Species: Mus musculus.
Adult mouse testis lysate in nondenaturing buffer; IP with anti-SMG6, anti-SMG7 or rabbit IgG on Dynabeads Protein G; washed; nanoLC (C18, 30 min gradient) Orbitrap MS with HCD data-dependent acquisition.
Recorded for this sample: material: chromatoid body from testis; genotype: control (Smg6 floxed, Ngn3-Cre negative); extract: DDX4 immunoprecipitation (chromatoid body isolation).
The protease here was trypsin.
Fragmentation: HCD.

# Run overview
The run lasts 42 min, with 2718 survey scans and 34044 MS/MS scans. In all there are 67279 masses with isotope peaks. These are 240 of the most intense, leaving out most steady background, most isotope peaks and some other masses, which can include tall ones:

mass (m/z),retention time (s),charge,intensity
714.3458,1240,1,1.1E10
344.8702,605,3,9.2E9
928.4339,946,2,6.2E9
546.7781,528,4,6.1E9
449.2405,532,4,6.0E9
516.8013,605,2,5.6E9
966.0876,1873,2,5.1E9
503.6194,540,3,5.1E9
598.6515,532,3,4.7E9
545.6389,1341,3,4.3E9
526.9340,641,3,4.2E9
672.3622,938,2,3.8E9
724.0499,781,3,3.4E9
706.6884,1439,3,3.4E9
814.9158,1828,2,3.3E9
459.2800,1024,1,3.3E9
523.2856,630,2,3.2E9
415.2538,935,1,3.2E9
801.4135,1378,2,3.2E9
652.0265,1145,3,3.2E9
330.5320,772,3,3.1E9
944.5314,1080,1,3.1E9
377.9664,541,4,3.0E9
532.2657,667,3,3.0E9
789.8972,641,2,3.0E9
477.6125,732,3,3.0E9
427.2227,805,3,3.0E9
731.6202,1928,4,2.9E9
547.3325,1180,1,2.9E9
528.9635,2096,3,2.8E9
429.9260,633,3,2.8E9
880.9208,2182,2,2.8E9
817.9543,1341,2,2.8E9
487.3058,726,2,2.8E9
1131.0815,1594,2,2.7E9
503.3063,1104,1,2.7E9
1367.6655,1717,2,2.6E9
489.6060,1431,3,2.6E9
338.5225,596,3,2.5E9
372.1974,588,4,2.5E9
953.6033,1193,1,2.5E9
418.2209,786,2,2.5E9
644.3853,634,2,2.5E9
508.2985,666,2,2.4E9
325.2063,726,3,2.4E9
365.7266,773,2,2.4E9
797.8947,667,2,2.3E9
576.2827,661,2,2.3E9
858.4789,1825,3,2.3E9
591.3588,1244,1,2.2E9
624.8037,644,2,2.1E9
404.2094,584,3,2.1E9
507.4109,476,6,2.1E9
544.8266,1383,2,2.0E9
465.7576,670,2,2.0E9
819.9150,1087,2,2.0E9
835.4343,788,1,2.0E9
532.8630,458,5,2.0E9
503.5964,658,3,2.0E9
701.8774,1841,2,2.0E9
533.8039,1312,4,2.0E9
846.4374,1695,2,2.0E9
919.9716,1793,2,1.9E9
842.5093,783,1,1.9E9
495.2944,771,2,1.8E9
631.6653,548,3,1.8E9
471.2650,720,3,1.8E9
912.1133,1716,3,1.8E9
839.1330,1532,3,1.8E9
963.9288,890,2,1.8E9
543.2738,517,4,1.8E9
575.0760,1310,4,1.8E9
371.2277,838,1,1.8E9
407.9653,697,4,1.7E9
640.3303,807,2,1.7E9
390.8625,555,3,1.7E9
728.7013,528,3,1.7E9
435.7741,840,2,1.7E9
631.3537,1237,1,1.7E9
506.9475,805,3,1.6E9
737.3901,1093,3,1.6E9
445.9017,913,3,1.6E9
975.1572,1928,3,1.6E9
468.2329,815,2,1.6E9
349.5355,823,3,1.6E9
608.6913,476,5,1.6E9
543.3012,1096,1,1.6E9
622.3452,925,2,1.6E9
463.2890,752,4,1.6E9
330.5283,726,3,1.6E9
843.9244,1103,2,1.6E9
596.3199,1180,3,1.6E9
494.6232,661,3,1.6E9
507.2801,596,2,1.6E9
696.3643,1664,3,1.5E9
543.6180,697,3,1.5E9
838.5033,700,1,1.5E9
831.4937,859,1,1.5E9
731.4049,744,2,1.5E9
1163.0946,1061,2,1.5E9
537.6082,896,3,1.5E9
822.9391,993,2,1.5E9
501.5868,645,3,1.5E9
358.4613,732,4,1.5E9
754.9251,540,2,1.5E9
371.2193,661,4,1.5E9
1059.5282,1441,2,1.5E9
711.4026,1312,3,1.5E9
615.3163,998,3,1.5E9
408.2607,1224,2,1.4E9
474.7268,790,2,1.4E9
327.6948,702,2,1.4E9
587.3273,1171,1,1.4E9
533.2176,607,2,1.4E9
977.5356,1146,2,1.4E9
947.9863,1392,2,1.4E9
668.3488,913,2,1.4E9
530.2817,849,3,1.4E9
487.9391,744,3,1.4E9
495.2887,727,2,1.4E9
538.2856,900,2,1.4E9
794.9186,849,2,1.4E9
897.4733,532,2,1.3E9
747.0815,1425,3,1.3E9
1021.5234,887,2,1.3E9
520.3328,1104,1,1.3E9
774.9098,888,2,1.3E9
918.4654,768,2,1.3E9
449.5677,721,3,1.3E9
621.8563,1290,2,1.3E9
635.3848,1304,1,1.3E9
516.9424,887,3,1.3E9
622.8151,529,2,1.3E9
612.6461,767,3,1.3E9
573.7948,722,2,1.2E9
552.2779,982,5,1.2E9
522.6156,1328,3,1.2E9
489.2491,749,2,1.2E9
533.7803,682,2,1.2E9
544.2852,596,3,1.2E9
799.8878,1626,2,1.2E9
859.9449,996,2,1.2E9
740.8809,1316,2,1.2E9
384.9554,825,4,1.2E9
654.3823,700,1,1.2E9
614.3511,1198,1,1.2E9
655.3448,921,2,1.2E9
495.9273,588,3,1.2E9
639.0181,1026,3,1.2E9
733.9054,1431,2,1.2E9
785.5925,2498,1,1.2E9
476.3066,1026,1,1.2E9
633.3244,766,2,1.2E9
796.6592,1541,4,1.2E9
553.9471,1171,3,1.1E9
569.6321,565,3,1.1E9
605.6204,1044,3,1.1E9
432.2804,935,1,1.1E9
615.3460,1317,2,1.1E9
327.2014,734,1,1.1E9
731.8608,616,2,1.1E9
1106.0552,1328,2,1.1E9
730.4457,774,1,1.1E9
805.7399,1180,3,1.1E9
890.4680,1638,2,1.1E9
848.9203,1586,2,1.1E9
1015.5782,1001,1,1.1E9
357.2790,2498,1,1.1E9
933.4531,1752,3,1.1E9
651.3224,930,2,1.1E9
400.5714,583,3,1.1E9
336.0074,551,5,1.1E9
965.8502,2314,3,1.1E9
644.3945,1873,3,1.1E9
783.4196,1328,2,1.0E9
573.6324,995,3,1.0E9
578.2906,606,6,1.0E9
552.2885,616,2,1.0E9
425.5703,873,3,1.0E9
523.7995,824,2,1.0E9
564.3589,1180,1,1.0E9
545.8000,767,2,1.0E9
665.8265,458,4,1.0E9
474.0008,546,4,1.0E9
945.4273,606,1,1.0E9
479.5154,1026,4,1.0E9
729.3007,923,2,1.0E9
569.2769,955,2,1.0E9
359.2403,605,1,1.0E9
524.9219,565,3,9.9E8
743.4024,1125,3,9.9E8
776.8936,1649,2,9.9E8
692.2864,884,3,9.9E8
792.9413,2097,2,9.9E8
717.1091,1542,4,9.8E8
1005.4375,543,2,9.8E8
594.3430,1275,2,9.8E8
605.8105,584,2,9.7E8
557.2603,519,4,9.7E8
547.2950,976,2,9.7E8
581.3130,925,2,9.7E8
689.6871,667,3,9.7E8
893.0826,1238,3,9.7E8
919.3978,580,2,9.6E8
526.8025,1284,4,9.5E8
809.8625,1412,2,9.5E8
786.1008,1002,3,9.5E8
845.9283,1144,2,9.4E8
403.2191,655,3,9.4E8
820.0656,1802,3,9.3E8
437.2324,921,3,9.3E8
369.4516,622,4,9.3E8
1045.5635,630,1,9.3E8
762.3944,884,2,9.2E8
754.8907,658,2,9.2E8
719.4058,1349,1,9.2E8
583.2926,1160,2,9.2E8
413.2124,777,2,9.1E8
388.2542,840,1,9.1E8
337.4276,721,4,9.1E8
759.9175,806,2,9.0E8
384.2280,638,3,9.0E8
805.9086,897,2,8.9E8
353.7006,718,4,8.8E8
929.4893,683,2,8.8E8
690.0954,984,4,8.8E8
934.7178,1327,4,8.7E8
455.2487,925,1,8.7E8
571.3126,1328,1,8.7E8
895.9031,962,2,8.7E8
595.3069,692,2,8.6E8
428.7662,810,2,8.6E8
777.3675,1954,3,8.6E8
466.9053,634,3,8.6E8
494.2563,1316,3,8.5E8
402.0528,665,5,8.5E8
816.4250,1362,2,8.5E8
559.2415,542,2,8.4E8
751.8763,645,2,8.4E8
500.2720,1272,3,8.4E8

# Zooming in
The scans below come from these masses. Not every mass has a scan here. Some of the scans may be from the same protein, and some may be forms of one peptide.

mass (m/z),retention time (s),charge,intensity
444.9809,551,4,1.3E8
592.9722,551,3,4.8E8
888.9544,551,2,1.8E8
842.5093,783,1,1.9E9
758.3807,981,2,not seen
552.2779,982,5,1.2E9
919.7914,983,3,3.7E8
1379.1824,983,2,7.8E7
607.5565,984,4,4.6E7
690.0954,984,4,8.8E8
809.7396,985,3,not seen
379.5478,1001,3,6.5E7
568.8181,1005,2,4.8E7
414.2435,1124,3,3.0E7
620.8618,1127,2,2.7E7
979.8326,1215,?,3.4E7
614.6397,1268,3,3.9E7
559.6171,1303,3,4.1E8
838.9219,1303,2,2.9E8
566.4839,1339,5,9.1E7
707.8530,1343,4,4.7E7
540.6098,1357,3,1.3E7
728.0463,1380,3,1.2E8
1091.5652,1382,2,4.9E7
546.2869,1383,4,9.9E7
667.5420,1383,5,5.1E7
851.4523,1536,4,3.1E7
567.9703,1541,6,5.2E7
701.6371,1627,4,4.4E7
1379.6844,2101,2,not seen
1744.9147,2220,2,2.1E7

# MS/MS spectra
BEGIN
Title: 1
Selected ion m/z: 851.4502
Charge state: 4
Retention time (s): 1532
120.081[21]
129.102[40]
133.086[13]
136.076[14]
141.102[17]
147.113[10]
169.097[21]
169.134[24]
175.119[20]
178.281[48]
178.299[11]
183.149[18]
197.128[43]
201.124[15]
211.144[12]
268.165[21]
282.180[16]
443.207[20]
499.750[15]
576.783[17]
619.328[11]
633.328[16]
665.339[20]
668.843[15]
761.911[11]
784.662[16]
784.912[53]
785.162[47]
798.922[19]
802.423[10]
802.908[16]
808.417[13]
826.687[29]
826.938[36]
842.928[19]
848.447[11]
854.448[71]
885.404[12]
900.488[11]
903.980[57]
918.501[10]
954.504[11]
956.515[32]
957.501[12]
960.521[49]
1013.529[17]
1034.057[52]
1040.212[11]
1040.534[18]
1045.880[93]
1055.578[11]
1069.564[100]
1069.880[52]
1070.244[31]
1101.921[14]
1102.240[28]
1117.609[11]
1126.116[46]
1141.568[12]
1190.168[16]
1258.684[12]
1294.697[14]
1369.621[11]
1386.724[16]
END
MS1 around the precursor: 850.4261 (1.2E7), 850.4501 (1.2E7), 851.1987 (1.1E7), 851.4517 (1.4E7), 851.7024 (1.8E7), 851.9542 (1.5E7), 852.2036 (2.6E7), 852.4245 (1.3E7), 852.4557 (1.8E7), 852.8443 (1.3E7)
Assignment: VPAPC[Carbamidomethyl]QYAHKLAFLVGQSIHREPNLSLSNR (confidence 0.99)
From: Piwi-like protein 1 (Piwil1, Q9JMB7)
Peak identities:
- 120.081: F immonium
- 136.076: Y immonium
- 141.102: int(PA-CO)
- 169.097: int(PA)
- 169.134: a_2
- 175.119: y_1
- 197.128: b_2
- 201.124: int(SI)
- 268.165: b_3
- 576.783: b_10 2+
- 633.328: b_11 2+
- 668.843: b_12 2+
- 761.911: y_13 2+
- 784.662: y_27 4+
- 784.912: y_27 4+ iso1
- 785.162: y_27 4+ iso2
- 798.922: b_14 2+
- 802.423: y_28 4+
- 826.687: y_29 4+
- 826.938: y_29 4+ iso1
- 848.447: b_15 2+
- 854.448: y_15 2+
- 900.488: y_8
- 903.980: y_16 2+
- 960.521: y_17 2+
- 1013.529: y_26 3+
- 1034.057: y_18 2+
- 1045.880: y_27 3+
- 1069.564: y_19 2+
- 1101.921: y_29 3+
- 1117.609: y_20-NH3 2+
- 1126.116: y_20 2+
- 1190.168: y_21 2+
- 1258.684: y_22 2+

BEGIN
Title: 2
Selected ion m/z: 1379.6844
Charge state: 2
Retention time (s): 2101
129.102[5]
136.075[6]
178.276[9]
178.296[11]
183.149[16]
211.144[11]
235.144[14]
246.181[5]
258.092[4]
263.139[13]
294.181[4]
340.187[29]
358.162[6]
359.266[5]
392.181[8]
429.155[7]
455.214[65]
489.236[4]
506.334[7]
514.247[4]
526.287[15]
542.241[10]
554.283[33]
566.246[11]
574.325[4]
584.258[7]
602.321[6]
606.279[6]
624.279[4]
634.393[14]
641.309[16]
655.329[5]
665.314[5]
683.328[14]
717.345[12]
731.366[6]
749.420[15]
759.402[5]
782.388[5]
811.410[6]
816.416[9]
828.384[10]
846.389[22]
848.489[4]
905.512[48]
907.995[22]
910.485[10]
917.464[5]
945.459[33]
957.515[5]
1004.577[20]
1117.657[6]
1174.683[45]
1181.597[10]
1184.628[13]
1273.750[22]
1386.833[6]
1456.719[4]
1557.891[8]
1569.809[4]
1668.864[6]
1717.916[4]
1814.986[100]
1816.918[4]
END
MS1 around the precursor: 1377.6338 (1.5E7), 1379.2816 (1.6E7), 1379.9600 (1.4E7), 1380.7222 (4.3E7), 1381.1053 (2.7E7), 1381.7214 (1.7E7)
Assignment: no confident match

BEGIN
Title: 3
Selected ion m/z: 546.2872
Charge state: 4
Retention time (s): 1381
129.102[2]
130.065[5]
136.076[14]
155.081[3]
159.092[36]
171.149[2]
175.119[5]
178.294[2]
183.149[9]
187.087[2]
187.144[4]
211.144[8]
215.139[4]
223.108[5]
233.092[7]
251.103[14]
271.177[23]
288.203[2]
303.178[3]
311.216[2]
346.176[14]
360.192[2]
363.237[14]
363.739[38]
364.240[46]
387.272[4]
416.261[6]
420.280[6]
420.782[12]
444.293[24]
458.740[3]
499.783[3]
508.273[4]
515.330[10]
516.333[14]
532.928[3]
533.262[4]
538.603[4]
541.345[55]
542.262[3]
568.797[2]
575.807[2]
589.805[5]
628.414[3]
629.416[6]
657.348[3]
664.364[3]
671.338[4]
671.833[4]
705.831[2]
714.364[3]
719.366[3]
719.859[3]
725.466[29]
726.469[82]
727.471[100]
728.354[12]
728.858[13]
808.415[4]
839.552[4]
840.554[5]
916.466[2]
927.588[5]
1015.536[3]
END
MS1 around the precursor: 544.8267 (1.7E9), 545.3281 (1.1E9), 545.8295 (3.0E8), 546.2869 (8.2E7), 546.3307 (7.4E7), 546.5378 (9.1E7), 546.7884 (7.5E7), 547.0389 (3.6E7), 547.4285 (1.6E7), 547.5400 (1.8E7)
Assignment: LTYKLC[Carbamidomethyl]HVYYNWPGVIR (confidence 0.99)
From: Piwi-like protein 1 (Piwil1, Q9JMB7)
Peak identities:
- 136.076: Y immonium
- 159.092: W immonium
- 175.119: y_1
- 187.144: a_2
- 215.139: b_2
- 271.177: y_5 2+
- 288.203: y_2
- 360.192: b_3-H2O
- 387.272: y_3
- 444.293: y_4
- 458.740: b_7 2+
- 508.273: b_8 2+
- 541.345: y_5
- 589.805: b_9 2+
- 671.338: b_10 2+
- 728.354: b_11 2+
- 728.858: b_11 2+ iso1
- 916.466: b_7
- 1015.536: b_8
Looks chimeric with: YSIPIVLAGR/2 at m/z 544.83, with b_2 251.103, y_3 303.178, y_4 416.261, y_5 515.330, y_6 628.414, y_7 725.466

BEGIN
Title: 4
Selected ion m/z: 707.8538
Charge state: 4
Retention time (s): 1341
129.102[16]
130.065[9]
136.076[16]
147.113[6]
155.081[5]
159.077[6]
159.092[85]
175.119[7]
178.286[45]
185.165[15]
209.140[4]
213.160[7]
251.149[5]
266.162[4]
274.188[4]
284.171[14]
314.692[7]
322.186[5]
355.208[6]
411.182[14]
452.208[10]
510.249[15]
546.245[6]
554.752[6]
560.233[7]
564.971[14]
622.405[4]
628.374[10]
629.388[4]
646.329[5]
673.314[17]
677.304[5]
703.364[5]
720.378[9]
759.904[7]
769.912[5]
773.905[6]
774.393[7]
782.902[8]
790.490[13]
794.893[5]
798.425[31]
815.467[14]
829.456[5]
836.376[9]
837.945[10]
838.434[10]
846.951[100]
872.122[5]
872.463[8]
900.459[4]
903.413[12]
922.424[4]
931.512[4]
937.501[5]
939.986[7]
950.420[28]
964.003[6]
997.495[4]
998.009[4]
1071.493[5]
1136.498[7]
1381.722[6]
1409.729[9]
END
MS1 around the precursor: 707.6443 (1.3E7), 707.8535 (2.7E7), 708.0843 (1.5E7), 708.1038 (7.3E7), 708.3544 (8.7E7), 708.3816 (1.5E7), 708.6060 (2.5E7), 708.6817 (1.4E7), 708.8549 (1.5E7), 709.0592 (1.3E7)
Assignment: LC[Carbamidomethyl]HVYYNWPGVIRVPAPC[Carbamidomethyl]QYAHK (confidence 0.99)
From: Piwi-like protein 1 (Piwil1, Q9JMB7)
Peak identities:
- 129.102: y_1-H2O
- 136.076: Y immonium
- 147.113: y_1
- 155.081: int(PG)
- 159.092: W immonium
- 185.165: int(VI-CO)
- 213.160: int(VI)
- 266.162: y_2-H2O
- 284.171: y_2
- 355.208: y_3
- 411.182: b_3
- 452.208: y_7 2+
- 510.249: b_4
- 560.233: b_8-NH3 2+
- 564.971: y_15 3+
- 622.405: int(PGVIRV)
- 646.329: y_5
- 673.314: b_5
- 720.378: y_12 2+
- 769.912: y_13 2+
- 798.425: y_14 2+
- 836.376: b_6
- 838.434: y_15-NH3 2+
- 846.951: y_15 2+
- 903.413: y_7
- 922.424: a_7
- 939.986: y_16 2+
- 950.420: b_7
- 1071.493: y_9
- 1136.498: b_8

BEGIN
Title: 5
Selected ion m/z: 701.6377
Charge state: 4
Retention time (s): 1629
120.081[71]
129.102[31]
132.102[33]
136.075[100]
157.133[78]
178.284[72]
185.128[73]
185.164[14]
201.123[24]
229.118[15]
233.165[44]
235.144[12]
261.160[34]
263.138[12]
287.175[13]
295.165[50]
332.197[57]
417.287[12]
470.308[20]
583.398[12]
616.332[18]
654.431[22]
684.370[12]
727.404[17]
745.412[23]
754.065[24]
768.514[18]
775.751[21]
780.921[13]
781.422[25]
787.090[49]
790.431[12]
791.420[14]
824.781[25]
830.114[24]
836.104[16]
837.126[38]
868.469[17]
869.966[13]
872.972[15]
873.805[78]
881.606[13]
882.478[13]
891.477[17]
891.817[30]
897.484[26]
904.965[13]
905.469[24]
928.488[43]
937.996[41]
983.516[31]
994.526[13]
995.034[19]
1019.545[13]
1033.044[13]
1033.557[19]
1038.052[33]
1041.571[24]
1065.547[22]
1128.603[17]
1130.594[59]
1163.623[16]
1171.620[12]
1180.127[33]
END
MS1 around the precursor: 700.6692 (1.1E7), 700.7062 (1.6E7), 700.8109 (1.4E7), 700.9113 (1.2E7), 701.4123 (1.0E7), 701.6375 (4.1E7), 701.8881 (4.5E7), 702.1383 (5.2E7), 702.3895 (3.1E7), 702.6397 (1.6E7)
Assignment: LAFLVGQSIHREPNLSLSNRLYYL (confidence 0.99)
From: Piwi-like protein 1 (Piwil1, Q9JMB7)
Peak identities:
- 120.081: F immonium
- 132.102: y_1
- 136.075: Y immonium
- 157.133: a_2
- 185.128: b_2
- 201.123: int(SI)
- 233.165: int(FL-CO)
- 261.160: int(FL)
- 295.165: y_2
- 332.197: b_3
- 754.065: y_19 3+
- 787.090: y_20 3+
- 791.420: y_13 2+
- 824.781: y_21 3+
- 837.126: b_22 3+
- 872.972: b_16-H2O 2+
- 873.805: y_22 3+
- 891.477: b_23 3+
- 891.817: b_23 3+ iso1
- 897.484: y_23 3+
- 928.488: y_7
- 937.996: y_15 2+
- 1038.052: y_17 2+
- 1041.571: y_8
- 1128.603: y_9
- 1130.594: y_19 2+
- 1171.620: y_20-NH3 2+
- 1180.127: y_20 2+

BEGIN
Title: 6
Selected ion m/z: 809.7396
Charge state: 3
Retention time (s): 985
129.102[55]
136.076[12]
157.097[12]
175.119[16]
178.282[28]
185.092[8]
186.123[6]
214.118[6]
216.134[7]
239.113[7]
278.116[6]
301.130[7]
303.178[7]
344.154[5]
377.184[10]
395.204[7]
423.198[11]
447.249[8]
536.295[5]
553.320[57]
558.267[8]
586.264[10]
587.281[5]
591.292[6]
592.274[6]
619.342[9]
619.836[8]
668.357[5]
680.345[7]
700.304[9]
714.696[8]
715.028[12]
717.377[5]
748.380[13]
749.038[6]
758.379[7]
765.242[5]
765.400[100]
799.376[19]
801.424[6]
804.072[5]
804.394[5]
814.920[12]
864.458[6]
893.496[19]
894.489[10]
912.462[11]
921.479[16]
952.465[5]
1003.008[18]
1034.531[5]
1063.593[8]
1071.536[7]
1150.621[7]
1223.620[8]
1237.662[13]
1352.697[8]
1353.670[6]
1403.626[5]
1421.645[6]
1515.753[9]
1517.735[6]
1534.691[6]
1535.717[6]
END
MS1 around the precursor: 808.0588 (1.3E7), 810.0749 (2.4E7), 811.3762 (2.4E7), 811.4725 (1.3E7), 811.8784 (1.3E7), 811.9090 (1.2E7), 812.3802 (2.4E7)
Assignment: SPTHYNVIYDSSGLKPDHIQR (confidence 0.99)
From: Piwi-like protein 1 (Piwil1, Q9JMB7)
Peak identities:
- 136.076: Y immonium
- 157.097: a_2
- 175.119: y_1
- 185.092: b_2
- 186.123: int(NV-CO)
- 214.118: int(NV)
- 239.113: int(TH)
- 278.116: int(YN)
- 301.130: int(HY)
- 303.178: y_2
- 377.184: int(YNV)
- 395.204: a_4
- 423.198: b_4
- 447.249: y_7 2+
- 536.295: y_4-NH3
- 553.320: y_4
- 558.267: a_5
- 586.264: b_5
- 591.292: int(PDHIQ)
- 619.342: y_11 2+
- 668.357: y_5
- 700.304: b_6
- 714.696: y_18 3+
- 715.028: y_18 3+ iso1
- 748.380: y_6-NH3
- 758.379: y_13 2+
- 765.400: y_6
- 799.376: b_7
- 804.072: precursor-NH3 3+
- 814.920: y_14 2+
- 864.458: y_15 2+
- 893.496: y_7
- 912.462: b_8
- 921.479: y_16 2+
- 1003.008: y_17 2+
- 1063.593: y_9
- 1071.536: y_18 2+
- 1150.621: y_10
- 1237.662: y_11
- 1352.697: y_12
- 1403.626: b_13-H2O
- 1421.645: b_13
- 1515.753: y_13
- 1534.691: b_14

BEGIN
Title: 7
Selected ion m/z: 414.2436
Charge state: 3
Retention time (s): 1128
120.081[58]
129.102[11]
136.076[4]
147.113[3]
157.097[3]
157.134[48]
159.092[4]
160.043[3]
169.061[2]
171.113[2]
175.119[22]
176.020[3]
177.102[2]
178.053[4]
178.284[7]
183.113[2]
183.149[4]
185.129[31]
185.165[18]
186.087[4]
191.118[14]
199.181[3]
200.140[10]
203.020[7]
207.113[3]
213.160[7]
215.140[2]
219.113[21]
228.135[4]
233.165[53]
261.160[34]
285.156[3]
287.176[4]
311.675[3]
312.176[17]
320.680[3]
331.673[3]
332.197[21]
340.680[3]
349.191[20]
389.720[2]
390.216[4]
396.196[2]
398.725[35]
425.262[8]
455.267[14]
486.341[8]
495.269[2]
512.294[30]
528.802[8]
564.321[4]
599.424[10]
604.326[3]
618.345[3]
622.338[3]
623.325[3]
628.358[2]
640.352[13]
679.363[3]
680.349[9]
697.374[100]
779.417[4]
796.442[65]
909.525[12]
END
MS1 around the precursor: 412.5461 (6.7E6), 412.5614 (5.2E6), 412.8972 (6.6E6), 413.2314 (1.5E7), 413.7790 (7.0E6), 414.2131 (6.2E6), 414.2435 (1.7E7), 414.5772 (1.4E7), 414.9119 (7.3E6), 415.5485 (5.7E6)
Relative to scan 5, this peptide measures about 1562.81 Da lighter. Shared peaks include that scan's b_2 and b_3. Shifted by that mass, divided by the ion's charge: that scan's y_19 2+ to 349.191 (y_6 2+ here), y_20 2+ to 398.725 (y_7 2+ here).
Assignment: LAFLVGQSIHR (confidence 0.99)
From: Piwi-like protein 1 (Piwil1, Q9JMB7)
Peak identities:
- 120.081: F immonium
- 129.102: int(VG-CO)
- 157.097: int(VG)
- 157.134: a_2
- 175.119: y_1
- 185.129: b_2
- 185.165: int(LV-CO)
- 186.087: int(GQ)
- 191.118: int(AF-CO)
- 213.160: int(LV)
- 219.113: int(AF)
- 233.165: int(FL-CO)
- 261.160: int(FL)
- 285.156: int(VGQ)
- 311.675: y_5-H2O 2+
- 312.176: y_2
- 320.680: y_5 2+
- 332.197: b_3
- 340.680: y_6-NH3 2+
- 349.191: y_6 2+
- 389.720: y_7-H2O 2+
- 390.216: y_7-NH3 2+
- 398.725: y_7 2+
- 425.262: y_3
- 455.267: y_8 2+
- 495.269: y_4-NH3
- 512.294: y_4
- 528.802: y_9 2+
- 564.321: y_10 2+
- 622.338: y_5-H2O
- 623.325: y_5-NH3
- 640.352: y_5
- 679.363: y_6-H2O
- 680.349: y_6-NH3
- 697.374: y_6
- 779.417: y_7-NH3
- 796.442: y_7
- 909.525: y_8

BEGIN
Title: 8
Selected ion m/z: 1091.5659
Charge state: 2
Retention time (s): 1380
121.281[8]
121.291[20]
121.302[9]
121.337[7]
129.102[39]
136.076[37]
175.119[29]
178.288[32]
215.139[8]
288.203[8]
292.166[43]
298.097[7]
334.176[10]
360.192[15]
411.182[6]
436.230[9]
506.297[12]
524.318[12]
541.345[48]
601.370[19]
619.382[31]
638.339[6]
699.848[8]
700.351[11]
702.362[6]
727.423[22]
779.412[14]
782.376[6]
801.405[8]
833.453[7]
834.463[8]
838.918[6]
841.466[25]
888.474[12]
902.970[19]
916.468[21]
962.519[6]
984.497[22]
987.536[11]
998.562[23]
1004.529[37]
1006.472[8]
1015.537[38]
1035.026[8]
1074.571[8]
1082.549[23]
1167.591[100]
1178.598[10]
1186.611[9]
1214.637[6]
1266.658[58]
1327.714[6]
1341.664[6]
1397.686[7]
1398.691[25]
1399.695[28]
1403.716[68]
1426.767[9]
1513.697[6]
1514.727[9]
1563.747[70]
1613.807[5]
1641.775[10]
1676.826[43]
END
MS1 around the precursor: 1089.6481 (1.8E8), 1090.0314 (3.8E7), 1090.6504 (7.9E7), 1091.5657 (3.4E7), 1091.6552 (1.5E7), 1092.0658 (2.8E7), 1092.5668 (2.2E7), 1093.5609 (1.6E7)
Same neutral mass as scan 3, in a different charge state and at about the same time. Recurring here: scan 3's b_2, b_7, b_8, y_1, y_2 and y_5.
Assignment: LTYKLC[Carbamidomethyl]HVYYNWPGVIR (confidence 0.99)
From: Piwi-like protein 1 (Piwil1, Q9JMB7)
Peak identities:
- 136.076: Y immonium
- 175.119: y_1
- 215.139: b_2
- 288.203: y_2
- 292.166: int(YK)
- 298.097: int(C[Carbamidomethyl]H)
- 360.192: b_3-H2O
- 411.182: int(LC[Carbamidomethyl]H)
- 506.297: b_4
- 524.318: y_5-NH3
- 541.345: y_5
- 601.370: b_5-H2O
- 619.382: b_5
- 702.362: y_11 2+
- 727.423: y_6
- 779.412: b_6
- 782.376: y_12 2+
- 838.918: y_13 2+
- 841.466: y_7
- 888.474: a_7
- 902.970: y_14 2+
- 916.468: b_7
- 984.497: y_15 2+
- 987.536: a_8
- 1004.529: y_8
- 1015.537: b_8
- 1035.026: y_16 2+
- 1082.549: precursor-H2O 2+
- 1167.591: y_9
- 1178.598: b_9
- 1266.658: y_10
- 1341.664: b_10
- 1403.716: y_11
- 1563.747: y_12
- 1641.775: b_12
- 1676.826: y_13

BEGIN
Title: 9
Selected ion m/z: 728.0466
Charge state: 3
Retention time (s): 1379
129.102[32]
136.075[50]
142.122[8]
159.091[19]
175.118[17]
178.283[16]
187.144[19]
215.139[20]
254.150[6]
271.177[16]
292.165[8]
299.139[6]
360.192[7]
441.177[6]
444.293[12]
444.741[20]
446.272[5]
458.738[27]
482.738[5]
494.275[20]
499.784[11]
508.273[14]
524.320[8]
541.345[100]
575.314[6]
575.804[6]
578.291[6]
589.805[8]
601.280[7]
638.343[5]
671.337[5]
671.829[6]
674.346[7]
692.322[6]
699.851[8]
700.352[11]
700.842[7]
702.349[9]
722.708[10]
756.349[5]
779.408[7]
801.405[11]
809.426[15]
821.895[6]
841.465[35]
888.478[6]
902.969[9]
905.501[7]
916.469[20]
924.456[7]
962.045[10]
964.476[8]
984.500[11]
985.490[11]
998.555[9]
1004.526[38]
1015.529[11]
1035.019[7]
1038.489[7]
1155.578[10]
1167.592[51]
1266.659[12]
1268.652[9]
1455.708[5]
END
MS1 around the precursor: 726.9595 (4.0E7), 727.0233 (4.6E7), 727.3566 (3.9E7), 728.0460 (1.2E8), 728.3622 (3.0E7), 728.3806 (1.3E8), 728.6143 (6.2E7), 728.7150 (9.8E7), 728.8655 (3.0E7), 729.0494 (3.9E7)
Same neutral mass as scan 8, at another charge and at about the same time. Shared peaks include that scan's y_5, y_7, y_8, y_9, y_10, y_14 2+, y_15 2+ and y_16 2+.
Assignment: LTYKLC[Carbamidomethyl]HVYYNWPGVIR (confidence 0.99)
From: Piwi-like protein 1 (Piwil1, Q9JMB7)
Peak identities:
- 136.075: Y immonium
- 159.091: W immonium
- 175.118: y_1
- 187.144: a_2
- 215.139: b_2
- 254.150: int(PGV)
- 271.177: y_5 2+
- 292.165: int(YK)
- 360.192: b_3-H2O
- 441.177: int(YYN)
- 444.293: y_4
- 458.738: b_7 2+
- 508.273: b_8 2+
- 524.320: y_5-NH3
- 541.345: y_5
- 589.805: b_9 2+
- 671.337: b_10 2+
- 779.408: b_6
- 841.465: y_7
- 888.478: a_7
- 902.969: y_14 2+
- 916.469: b_7
- 984.500: y_15 2+
- 1004.526: y_8
- 1015.529: b_8
- 1035.019: y_16 2+
- 1167.592: y_9
- 1266.659: y_10
- 1455.708: b_11

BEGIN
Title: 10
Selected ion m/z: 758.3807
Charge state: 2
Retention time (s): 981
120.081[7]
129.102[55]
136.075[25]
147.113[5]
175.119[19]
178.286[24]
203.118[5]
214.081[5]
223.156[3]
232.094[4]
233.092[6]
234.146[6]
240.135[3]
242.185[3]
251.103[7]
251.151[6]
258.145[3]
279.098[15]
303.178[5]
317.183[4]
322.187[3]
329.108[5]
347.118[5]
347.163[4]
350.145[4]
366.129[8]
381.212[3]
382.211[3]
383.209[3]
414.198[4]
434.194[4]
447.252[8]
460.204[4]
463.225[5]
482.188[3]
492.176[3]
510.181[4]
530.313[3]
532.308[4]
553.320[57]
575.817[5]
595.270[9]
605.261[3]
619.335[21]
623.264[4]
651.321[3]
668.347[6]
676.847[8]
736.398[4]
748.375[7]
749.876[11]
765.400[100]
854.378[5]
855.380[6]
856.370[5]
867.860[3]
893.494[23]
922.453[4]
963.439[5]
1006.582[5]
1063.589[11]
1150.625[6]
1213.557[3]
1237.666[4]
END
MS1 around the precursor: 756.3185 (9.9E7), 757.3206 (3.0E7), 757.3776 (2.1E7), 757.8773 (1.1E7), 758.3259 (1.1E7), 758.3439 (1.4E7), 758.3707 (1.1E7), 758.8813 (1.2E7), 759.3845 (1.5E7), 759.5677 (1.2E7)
Against scan 6, this peptide measures about 911.45 Da lighter. The peaks in common include that scan's y_5, y_6, y_7, y_7 2+, y_9, y_10, y_11 and y_11 2+.
Assignment: YDSSGLKPDHIQR (confidence 0.99)
From: Piwi-like protein 1 (Piwil1, Q9JMB7)
Peak identities:
- 136.075: Y immonium
- 175.119: y_1
- 214.081: int(SSG-H2O)
- 223.156: int(HI-CO)
- 232.094: int(SSG)
- 240.135: int(SGL-H2O)
- 242.185: int(LK)
- 251.103: a_2
- 251.151: int(HI)
- 258.145: int(SGL)
- 279.098: b_2
- 303.178: y_2
- 347.118: int(DSSG)
- 350.145: int(PDH)
- 366.129: b_3
- 383.209: y_6 2+
- 447.252: y_7 2+
- 482.188: a_5
- 492.176: b_5-H2O
- 510.181: b_5
- 532.308: y_9 2+
- 553.320: y_4
- 575.817: y_10 2+
- 595.270: a_6
- 605.261: b_6-H2O
- 619.335: y_11 2+
- 623.264: b_6
- 651.321: y_5-NH3
- 668.347: y_5
- 676.847: y_12 2+
- 748.375: y_6-NH3
- 749.876: precursor-NH3 2+
- 765.400: y_6
- 893.494: y_7
- 963.439: b_9
- 1006.582: y_8
- 1063.589: y_9
- 1150.625: y_10
- 1237.666: y_11

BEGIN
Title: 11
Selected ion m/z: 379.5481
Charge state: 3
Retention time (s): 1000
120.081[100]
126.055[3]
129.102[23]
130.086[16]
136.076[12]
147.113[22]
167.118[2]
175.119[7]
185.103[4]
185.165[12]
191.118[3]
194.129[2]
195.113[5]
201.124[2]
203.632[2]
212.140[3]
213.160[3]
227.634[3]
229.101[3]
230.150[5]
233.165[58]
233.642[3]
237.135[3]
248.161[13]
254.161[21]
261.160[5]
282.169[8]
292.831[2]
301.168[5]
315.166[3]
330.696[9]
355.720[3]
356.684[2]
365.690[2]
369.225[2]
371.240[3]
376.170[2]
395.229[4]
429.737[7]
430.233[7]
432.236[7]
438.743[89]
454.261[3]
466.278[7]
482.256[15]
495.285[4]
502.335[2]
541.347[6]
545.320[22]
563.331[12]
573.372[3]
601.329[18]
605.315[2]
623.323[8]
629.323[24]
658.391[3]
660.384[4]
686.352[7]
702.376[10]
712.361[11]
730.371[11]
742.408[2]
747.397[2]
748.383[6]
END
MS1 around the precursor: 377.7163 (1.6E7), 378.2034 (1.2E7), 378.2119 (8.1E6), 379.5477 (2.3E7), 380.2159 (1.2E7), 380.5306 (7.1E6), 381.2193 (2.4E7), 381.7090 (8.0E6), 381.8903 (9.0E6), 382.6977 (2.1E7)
Assignment: FLPRPMFTK (confidence 0.99)
From: Glutathione S-transferase Mu 7 (Gstm7, Q80W21)
Peak identities:
- 120.081: F immonium
- 129.102: y_1-H2O
- 130.086: y_1-NH3
- 147.113: y_1
- 229.101: int(PM)
- 230.150: y_2-H2O
- 233.165: a_2
- 248.161: y_2
- 254.161: int(PR)
- 261.160: b_2
- 292.831: y_7 3+
- 376.170: int(PMF)
- 395.229: y_3
- 429.737: y_7-H2O 2+
- 430.233: y_7-NH3 2+
- 438.743: y_7 2+
- 482.256: int(PRPM)
- 495.285: y_8 2+
- 605.315: y_5-H2O
- 623.323: y_5
- 629.323: int(PRPMF)
- 730.371: int(PRPMFT)
- 742.408: b_6

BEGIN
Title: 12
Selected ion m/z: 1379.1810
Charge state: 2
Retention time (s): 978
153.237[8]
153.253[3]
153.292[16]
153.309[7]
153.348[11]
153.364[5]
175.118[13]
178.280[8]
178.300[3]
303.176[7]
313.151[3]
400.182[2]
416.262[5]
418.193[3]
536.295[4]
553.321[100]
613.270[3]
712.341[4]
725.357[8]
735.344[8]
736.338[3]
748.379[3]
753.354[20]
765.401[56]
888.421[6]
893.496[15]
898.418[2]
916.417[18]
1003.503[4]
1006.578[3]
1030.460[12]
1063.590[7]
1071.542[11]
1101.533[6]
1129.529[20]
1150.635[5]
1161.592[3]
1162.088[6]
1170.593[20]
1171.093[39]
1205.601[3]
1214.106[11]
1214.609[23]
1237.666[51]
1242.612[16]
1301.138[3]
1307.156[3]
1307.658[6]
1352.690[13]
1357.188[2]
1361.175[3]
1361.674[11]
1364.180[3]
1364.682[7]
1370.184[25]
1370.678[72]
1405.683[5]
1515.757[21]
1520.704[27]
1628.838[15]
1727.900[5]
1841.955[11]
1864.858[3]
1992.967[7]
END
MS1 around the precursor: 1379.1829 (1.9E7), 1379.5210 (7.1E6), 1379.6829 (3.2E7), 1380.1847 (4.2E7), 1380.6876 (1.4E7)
Against scan 6, this peptide measures about 330.15 Da heavier. Recurring here: scan 6's y_4, y_6, y_7, y_10, y_11, y_12, y_13 and y_18 2+. Moved by the same mass: scan 6's b_4 to 753.354 (b_8 here), b_5 to 916.417 (b_9 here), b_6 to 1030.460 (b_10 here), b_7 to 1129.529 (b_11 here), b_8 to 1242.612 (b_12 here).
Assignment: SGSVSPTHYNVIYDSSGLKPDHIQR (confidence 0.99)
From: Piwi-like protein 1 (Piwil1, Q9JMB7)
Peak identities:
- 175.118: y_1
- 303.176: y_2
- 313.151: b_4-H2O
- 400.182: b_5-H2O
- 416.262: y_3
- 418.193: b_5
- 536.295: y_4-NH3
- 553.321: y_4
- 613.270: int(PTHYN)
- 712.341: int(PTHYNV)
- 725.357: a_8
- 735.344: b_8-H2O
- 748.379: y_6-NH3
- 753.354: b_8
- 765.401: y_6
- 888.421: a_9
- 893.496: y_7
- 916.417: b_9
- 1006.578: y_8
- 1030.460: b_10
- 1071.542: y_18 2+
- 1101.533: a_11
- 1129.529: b_11
- 1150.635: y_10
- 1161.592: y_20-H2O 2+
- 1162.088: y_20-NH3 2+
- 1170.593: y_20 2+
- 1171.093: y_20 2+ iso1
- 1205.601: y_21-NH3 2+
- 1214.106: y_21 2+
- 1214.609: a_12
- 1237.666: y_11
- 1242.612: b_12
- 1307.156: y_23 2+
- 1307.658: y_23 2+ iso1
- 1352.690: y_12
- 1370.184: precursor-H2O 2+
- 1370.678: precursor-NH3 2+
- 1405.683: b_13
- 1515.757: y_13
- 1520.704: b_14
- 1628.838: y_14
- 1727.900: y_15
- 1841.955: y_16
- 1864.858: b_18
- 1992.967: b_19

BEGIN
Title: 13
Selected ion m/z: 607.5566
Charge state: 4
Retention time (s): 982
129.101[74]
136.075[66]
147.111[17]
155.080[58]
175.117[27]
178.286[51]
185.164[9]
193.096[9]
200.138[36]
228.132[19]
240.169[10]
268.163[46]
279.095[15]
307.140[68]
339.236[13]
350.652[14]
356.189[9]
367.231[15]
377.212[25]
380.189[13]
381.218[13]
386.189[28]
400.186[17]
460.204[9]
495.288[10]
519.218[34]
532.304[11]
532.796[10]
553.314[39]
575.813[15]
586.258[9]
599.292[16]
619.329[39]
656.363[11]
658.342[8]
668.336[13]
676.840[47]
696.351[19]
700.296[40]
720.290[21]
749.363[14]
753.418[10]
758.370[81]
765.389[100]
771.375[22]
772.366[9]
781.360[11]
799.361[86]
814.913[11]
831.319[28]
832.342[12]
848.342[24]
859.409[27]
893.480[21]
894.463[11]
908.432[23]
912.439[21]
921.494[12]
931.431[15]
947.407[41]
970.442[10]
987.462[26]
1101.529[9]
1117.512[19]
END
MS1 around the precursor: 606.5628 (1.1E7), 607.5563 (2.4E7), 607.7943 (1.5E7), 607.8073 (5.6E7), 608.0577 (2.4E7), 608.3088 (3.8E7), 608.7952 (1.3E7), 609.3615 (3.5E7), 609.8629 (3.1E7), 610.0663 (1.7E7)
The same neutral mass as scan 6, at another charge and at about the same time. Recurring here: scan 6's b_7, y_1, y_4, y_6, y_7, y_11 2+, y_13 2+ and y_14 2+.
Assignment: SPTHYNVIYDSSGLKPDHIQR (confidence 0.99)
From: Piwi-like protein 1 (Piwil1, Q9JMB7)
Peak identities:
- 136.075: Y immonium
- 175.117: y_1
- 279.095: int(YD)
- 339.236: int(LKP)
- 350.652: b_6 2+
- 400.186: b_7 2+
- 532.304: y_9 2+
- 553.314: y_4
- 575.813: y_10 2+
- 586.258: b_5
- 619.329: y_11 2+
- 668.336: y_5
- 676.840: y_12 2+
- 700.296: b_6
- 749.363: y_13-H2O 2+
- 758.370: y_13 2+
- 765.389: y_6
- 781.360: b_7-H2O
- 799.361: b_7
- 814.913: y_14 2+
- 893.480: y_7
- 912.439: b_8

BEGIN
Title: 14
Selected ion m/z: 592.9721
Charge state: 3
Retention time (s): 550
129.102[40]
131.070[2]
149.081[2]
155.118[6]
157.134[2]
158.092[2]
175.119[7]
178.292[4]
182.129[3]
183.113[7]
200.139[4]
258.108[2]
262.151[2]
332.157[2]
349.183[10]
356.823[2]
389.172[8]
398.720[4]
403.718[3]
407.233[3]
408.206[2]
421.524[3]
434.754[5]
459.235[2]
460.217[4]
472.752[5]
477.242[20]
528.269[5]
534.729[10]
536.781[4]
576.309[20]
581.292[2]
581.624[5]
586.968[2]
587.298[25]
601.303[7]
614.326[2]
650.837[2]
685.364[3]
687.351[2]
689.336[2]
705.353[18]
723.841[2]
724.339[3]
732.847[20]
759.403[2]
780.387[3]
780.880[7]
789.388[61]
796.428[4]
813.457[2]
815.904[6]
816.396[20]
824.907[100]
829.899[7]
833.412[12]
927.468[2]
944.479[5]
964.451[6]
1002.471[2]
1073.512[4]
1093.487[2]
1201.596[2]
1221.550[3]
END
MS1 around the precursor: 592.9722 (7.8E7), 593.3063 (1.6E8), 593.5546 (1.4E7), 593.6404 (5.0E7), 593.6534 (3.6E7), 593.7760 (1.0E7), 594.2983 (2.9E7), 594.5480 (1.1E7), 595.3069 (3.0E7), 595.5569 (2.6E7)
Assignment: KALSRQEMQEVQSSR (confidence 0.99)
From: Heterogeneous nuclear ribonucleoproteins A2/B1 (Hnrnpa2b1, O88569)
Peak identities:
- 158.092: y_1-NH3
- 175.119: y_1
- 182.129: b_2-H2O
- 183.113: b_2-NH3
- 200.139: b_2
- 258.108: int(QE)
- 262.151: y_2
- 332.157: y_3-NH3
- 349.183: y_3
- 398.720: b_7-NH3 2+
- 407.233: b_7 2+
- 408.206: y_7-H2O 2+
- 459.235: y_4-H2O
- 460.217: y_4-NH3
- 472.752: b_8 2+
- 477.242: y_4
- 528.269: b_9-NH3 2+
- 536.781: b_9 2+
- 576.309: y_5
- 586.968: precursor-H2O 3+
- 587.298: precursor-NH3 3+
- 601.303: b_10 2+
- 650.837: b_11 2+
- 689.336: y_11 2+
- 705.353: y_6
- 723.841: y_12-H2O 2+
- 724.339: y_12-NH3 2+
- 732.847: y_12 2+
- 780.387: y_13-H2O 2+
- 780.880: y_13-NH3 2+
- 789.388: y_13 2+
- 796.428: b_7-NH3
- 813.457: b_7
- 815.904: y_14-H2O 2+
- 824.907: y_14 2+
- 833.412: y_7
- 927.468: b_8-NH3
- 964.451: y_8
- 1093.487: y_9
- 1201.596: b_10
- 1221.550: y_10

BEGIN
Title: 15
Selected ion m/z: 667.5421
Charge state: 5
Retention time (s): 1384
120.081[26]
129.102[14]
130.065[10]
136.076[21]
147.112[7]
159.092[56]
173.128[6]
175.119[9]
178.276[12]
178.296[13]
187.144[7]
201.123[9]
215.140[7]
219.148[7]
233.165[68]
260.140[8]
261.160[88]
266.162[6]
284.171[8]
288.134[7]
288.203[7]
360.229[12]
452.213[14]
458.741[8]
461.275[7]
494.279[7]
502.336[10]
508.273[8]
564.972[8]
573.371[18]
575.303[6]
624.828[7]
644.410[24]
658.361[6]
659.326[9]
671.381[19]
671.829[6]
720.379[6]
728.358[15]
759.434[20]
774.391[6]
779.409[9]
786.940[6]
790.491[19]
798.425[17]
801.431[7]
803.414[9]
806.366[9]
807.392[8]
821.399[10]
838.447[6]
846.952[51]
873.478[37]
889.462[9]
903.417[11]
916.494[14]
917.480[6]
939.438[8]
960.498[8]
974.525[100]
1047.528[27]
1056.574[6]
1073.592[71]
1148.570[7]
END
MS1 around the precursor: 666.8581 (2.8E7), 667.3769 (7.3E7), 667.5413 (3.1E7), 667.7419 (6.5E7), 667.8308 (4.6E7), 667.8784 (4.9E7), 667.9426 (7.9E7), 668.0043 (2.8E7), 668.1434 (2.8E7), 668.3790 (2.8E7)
Against scan 4, this peptide measures about 505.29 Da heavier. The peaks in common include that scan's y_1, y_2, y_7, y_7 2+, y_12 2+, y_14 2+, y_15 2+ and y_15 3+.
Assignment: LTYKLC[Carbamidomethyl]HVYYNWPGVIRVPAPC[Carbamidomethyl]QYAHK (confidence 0.90)
From: Piwi-like protein 1 (Piwil1, Q9JMB7)
Peak identities:
- 129.102: y_1-H2O
- 136.076: Y immonium
- 147.112: y_1
- 159.092: W immonium
- 187.144: a_2
- 215.140: b_2
- 266.162: y_2-H2O
- 284.171: y_2
- 452.213: y_7 2+
- 458.741: b_7 2+
- 508.273: b_8 2+
- 564.972: y_15 3+
- 720.379: y_12 2+
- 728.358: b_11 2+
- 779.409: b_6
- 798.425: y_14 2+
- 806.366: y_6
- 821.399: b_12 2+
- 838.447: y_15-NH3 2+
- 846.952: y_15 2+
- 903.417: y_7
Looks chimeric with: WTSASMPWAAVK/2 at m/z 667.83, with b_2 288.134, y_8 889.462, y_9 960.498, y_10 1047.528, y_11 1148.570

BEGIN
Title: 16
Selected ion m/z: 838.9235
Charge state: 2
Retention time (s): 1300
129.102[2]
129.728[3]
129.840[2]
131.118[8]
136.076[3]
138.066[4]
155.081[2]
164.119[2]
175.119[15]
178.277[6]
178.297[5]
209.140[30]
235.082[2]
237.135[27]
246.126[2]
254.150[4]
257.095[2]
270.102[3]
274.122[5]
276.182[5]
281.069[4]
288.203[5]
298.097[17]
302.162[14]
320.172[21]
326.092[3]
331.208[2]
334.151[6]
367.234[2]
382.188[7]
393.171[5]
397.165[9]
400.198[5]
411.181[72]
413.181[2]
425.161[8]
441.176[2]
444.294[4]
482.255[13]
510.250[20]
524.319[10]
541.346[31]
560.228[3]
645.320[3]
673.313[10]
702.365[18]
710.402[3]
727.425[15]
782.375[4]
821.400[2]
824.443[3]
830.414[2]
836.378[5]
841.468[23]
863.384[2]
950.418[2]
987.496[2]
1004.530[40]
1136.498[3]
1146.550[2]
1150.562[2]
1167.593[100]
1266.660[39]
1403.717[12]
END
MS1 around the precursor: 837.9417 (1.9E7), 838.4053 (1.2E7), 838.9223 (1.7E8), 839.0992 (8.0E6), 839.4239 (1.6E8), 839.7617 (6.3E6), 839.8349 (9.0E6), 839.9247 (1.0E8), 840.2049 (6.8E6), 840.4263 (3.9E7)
Relative to scan 8, this peptide measures about 505.28 Da lighter. Shared peaks include that scan's y_6, y_7, y_8, y_9, y_10, y_11, y_11 2+ and y_12 2+. Shifted by that mass: scan 8's b_6 to 274.122 (b_2 here), b_7 to 411.181 (b_3 here), b_8 to 510.250 (b_4 here), b_9 to 673.313 (b_5 here), b_10 to 836.378 (b_6 here).
Assignment: LC[Carbamidomethyl]HVYYNWPGVIR (confidence 0.99)
From: Piwi-like protein 1 (Piwil1, Q9JMB7)
Peak identities:
- 136.076: Y immonium
- 155.081: int(PG)
- 175.119: y_1
- 209.140: int(HV-CO)
- 237.135: int(HV)
- 246.126: a_2
- 254.150: int(PGV)
- 270.102: int(C[Carbamidomethyl]H-CO)
- 274.122: b_2
- 288.203: y_2
- 298.097: int(C[Carbamidomethyl]H)
- 367.234: int(PGVI)
- 393.171: b_3-H2O
- 397.165: int(C[Carbamidomethyl]HV)
- 400.198: int(HVY)
- 411.181: b_3
- 441.176: int(YYN)
- 444.294: y_4
- 482.255: a_4
- 510.250: b_4
- 524.319: y_5-NH3
- 541.346: y_5
- 560.228: int(C[Carbamidomethyl]HVY)
- 645.320: a_5
- 673.313: b_5
- 702.365: y_11 2+
- 710.402: y_6-NH3
- 727.425: y_6
- 782.375: y_12 2+
- 824.443: y_7-NH3
- 830.414: precursor-NH3 2+
- 836.378: b_6
- 841.468: y_7
- 950.418: b_7
- 987.496: y_8-NH3
- 1004.530: y_8
- 1136.498: b_8
- 1150.562: y_9-NH3
- 1167.593: y_9
- 1266.660: y_10
- 1403.717: y_11

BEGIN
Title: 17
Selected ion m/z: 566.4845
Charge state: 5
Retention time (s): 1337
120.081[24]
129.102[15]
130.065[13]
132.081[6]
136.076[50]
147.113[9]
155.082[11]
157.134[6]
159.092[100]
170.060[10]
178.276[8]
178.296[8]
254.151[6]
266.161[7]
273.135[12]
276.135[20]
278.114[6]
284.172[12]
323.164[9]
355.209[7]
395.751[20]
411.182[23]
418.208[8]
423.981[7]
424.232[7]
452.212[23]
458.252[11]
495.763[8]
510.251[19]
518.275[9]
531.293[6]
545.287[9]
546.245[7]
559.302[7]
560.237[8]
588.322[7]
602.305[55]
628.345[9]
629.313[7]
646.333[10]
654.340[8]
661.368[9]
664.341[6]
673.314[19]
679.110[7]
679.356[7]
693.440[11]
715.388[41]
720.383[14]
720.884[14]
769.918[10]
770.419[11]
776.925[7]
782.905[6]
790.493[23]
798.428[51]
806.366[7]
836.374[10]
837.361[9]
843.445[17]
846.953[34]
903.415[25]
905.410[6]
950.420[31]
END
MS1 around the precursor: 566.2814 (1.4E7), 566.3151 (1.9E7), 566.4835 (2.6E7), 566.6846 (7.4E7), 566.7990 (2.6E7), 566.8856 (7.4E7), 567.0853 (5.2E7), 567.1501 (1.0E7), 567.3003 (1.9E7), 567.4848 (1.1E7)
Same neutral mass as scan 4, in a different charge state and at about the same time. Shared peaks include that scan's y_3, y_5, y_7, y_7 2+, y_12 2+, y_13 2+, y_14 2+ and y_15 2+.
Assignment: LC[Carbamidomethyl]HVYYNWPGVIRVPAPC[Carbamidomethyl]QYAHK (confidence 0.99)
From: Piwi-like protein 1 (Piwil1, Q9JMB7)
Peak identities:
- 129.102: y_1-H2O
- 136.076: Y immonium
- 147.113: y_1
- 155.082: int(PG)
- 159.092: W immonium
- 254.151: int(PGV)
- 266.161: y_2-H2O
- 278.114: int(YN)
- 284.172: y_2
- 355.209: y_3
- 411.182: b_3
- 452.212: y_7 2+
- 510.251: b_4
- 518.275: y_4
- 560.237: b_8-NH3 2+
- 646.333: y_5
- 673.314: b_5
- 720.383: y_12 2+
- 720.884: y_12 2+ iso1
- 769.918: y_13 2+
- 770.419: y_13 2+ iso1
- 798.428: y_14 2+
- 806.366: y_6
- 836.374: b_6
- 846.953: y_15 2+
- 903.415: y_7
- 950.420: b_7

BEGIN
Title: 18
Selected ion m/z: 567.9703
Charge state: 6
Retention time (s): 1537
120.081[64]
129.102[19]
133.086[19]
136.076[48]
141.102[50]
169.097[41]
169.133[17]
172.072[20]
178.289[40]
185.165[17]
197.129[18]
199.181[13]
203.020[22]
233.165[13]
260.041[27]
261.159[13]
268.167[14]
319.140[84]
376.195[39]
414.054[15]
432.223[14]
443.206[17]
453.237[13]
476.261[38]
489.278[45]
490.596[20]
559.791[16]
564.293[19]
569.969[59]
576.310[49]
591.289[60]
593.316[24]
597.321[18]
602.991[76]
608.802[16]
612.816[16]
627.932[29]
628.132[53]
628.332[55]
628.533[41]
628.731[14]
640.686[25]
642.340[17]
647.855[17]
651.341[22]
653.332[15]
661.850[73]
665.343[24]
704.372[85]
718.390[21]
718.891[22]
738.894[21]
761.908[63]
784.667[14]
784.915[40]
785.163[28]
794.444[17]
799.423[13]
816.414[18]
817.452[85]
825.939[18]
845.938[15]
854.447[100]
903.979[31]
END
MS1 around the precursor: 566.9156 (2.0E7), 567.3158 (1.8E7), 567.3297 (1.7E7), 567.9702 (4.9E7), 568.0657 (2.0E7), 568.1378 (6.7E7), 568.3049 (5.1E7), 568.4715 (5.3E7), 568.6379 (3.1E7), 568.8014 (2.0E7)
Same neutral mass as scan 1, in a different charge state and at about the same time. The peaks in common include that scan's b_2, b_3, y_13 2+, y_15 2+ and y_16 2+.
Assignment: VPAPC[Carbamidomethyl]QYAHKLAFLVGQSIHREPNLSLSNR (confidence 0.90)
From: Piwi-like protein 1 (Piwil1, Q9JMB7)
Peak identities:
- 120.081: F immonium
- 136.076: Y immonium
- 169.133: a_2
- 197.129: b_2
- 268.167: b_3
- 376.195: y_3
- 489.278: y_4
- 569.969: y_15 3+
- 576.310: y_5
- 593.316: y_10 2+
- 602.991: y_16 3+
- 640.686: y_17 3+
- 653.332: y_11-NH3 2+
- 661.850: y_11 2+
- 718.390: y_12 2+
- 718.891: y_12 2+ iso1
- 761.908: y_13 2+
- 825.939: y_14 2+
- 845.938: y_15-NH3 2+
- 854.447: y_15 2+
- 903.979: y_16 2+

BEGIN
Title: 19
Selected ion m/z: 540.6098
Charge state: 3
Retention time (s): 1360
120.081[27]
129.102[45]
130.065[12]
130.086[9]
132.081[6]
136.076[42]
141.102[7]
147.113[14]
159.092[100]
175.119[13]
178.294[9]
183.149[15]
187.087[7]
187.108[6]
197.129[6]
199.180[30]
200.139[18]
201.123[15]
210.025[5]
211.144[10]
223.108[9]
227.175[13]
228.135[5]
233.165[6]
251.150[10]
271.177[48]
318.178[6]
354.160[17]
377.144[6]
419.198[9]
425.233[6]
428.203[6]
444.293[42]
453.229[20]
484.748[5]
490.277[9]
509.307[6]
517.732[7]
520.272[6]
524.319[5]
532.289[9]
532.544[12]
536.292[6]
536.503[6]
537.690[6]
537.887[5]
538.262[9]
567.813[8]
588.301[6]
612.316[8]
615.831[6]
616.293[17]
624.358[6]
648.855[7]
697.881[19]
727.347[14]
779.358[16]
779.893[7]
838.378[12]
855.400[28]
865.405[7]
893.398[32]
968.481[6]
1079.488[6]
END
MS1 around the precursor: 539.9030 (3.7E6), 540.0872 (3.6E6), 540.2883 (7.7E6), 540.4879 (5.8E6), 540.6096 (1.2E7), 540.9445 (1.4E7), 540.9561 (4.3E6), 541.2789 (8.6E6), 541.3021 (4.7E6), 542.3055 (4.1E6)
Against scan 16, the neutral mass is about 57.02 Da lighter. Recurring here: that scan's y_1 and y_4. Moved by the same mass: scan 16's b_3 to 354.160, b_4 to 453.229, b_5 to 616.293, b_6 to 779.358, b_7 to 893.398.
Assignment: LCHVYYNWPGVIR (confidence 0.99)
From: Piwi-like protein 1 (Piwil1, Q9JMB7)
Peak identities:
- 136.076: Y immonium
- 159.092: W immonium
- 175.119: y_1
- 271.177: y_5 2+
- 354.160: b_3
- 425.233: a_4
- 444.293: y_4
- 453.229: b_4
- 524.319: y_5-NH3
- 588.301: a_5
- 616.293: b_5
- 779.358: b_6
- 865.405: a_7
- 893.398: b_7
- 1079.488: b_8

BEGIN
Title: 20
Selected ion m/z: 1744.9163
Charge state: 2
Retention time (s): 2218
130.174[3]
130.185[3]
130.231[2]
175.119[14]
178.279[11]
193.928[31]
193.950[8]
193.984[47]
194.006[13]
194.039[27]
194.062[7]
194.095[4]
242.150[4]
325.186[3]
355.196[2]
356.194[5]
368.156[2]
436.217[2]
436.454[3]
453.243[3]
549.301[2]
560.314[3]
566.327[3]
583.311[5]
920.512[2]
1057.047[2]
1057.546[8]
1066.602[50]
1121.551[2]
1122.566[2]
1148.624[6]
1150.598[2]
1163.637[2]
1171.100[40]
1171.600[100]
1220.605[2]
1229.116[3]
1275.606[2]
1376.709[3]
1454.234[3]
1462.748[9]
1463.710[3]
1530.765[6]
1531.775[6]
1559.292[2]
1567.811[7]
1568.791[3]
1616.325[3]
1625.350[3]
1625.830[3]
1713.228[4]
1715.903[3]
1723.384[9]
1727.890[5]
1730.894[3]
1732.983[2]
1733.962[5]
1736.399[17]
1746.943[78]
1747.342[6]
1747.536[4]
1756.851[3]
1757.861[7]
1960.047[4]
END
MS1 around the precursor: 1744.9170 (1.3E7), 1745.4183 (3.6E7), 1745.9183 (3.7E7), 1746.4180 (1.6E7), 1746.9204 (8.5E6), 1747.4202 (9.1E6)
Assignment: LQNPLPGTVIDVEVTRPEWYDFFIVSQAVR (confidence 0.90)
From: Piwi-like protein 1 (Piwil1, Q9JMB7)
Peak identities:
- 175.119: y_1
- 242.150: b_2
- 325.186: int(NPL)
- 355.196: int(PGTV)
- 356.194: b_3
- 436.217: b_4-NH3
- 453.243: b_4
- 549.301: b_5-NH3
- 560.314: y_5
- 566.327: b_5
- 583.311: int(PGTVID)
- 920.512: b_9
- 1057.047: y_17 2+
- 1066.602: y_9
- 1121.551: y_18 2+
- 1148.624: b_11
- 1163.637: y_10-H2O
- 1171.100: y_19 2+
- 1171.600: y_19 2+ iso1
- 1376.709: y_23-NH3 2+
- 1530.765: y_12
- 1531.775: y_12 iso1
- 1715.903: b_16-NH3
- 1732.983: b_16
- 1736.399: precursor-NH3 2+
- 1756.851: y_14
- 1757.861: y_14 iso1

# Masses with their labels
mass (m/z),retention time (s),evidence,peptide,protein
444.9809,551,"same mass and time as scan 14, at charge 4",KALSRQEMQEVQSSR,Hnrnpa2b1
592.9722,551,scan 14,KALSRQEMQEVQSSR,Hnrnpa2b1
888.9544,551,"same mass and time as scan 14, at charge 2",KALSRQEMQEVQSSR,Hnrnpa2b1
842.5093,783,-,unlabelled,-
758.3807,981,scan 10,YDSSGLKPDHIQR,Piwil1
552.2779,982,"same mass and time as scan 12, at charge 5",SGSVSPTHYNVIYDSSGLKPDHIQR,Piwil1
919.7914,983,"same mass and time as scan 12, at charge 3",SGSVSPTHYNVIYDSSGLKPDHIQR,Piwil1
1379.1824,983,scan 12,SGSVSPTHYNVIYDSSGLKPDHIQR,Piwil1
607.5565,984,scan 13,SPTHYNVIYDSSGLKPDHIQR,Piwil1
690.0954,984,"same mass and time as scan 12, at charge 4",SGSVSPTHYNVIYDSSGLKPDHIQR,Piwil1
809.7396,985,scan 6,SPTHYNVIYDSSGLKPDHIQR,Piwil1
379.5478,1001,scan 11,FLPRPMFTK,Gstm7
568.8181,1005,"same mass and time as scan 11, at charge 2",FLPRPMFTK,Gstm7
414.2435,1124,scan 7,LAFLVGQSIHR,Piwil1
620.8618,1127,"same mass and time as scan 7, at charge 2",LAFLVGQSIHR,Piwil1
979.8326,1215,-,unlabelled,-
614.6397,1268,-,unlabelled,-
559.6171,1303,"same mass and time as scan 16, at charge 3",LC[Carbamidomethyl]HVYYNWPGVIR,Piwil1
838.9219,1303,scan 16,LC[Carbamidomethyl]HVYYNWPGVIR,Piwil1
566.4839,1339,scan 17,LC[Carbamidomethyl]HVYYNWPGVIRVPAPC[Carbamidomethyl]QYAHK,Piwil1
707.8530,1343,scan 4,LC[Carbamidomethyl]HVYYNWPGVIRVPAPC[Carbamidomethyl]QYAHK,Piwil1
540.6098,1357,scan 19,LCHVYYNWPGVIR,Piwil1
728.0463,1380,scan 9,LTYKLC[Carbamidomethyl]HVYYNWPGVIR,Piwil1
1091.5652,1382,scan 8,LTYKLC[Carbamidomethyl]HVYYNWPGVIR,Piwil1
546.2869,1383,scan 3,LTYKLC[Carbamidomethyl]HVYYNWPGVIR,Piwil1
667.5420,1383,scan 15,LTYKLC[Carbamidomethyl]HVYYNWPGVIRVPAPC[Carbamidomethyl]QYAHK,Piwil1
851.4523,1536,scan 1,VPAPC[Carbamidomethyl]QYAHKLAFLVGQSIHREPNLSLSNR,Piwil1
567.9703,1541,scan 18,VPAPC[Carbamidomethyl]QYAHKLAFLVGQSIHREPNLSLSNR,Piwil1
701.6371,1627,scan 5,LAFLVGQSIHREPNLSLSNRLYYL,Piwil1
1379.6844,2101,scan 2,unlabelled,-
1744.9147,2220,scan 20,LQNPLPGTVIDVEVTRPEWYDFFIVSQAVR,Piwil1

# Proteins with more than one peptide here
- Scans 1, 3, 4, 5, 6, 7, 8, 9, 10, 12, 13, 15, 16, 17, 18, 19 and 20: 11 peptides of Piwi-like protein 1 (Piwil1, Q9JMB7). These scans cover residues 757-862 of its 862 residues.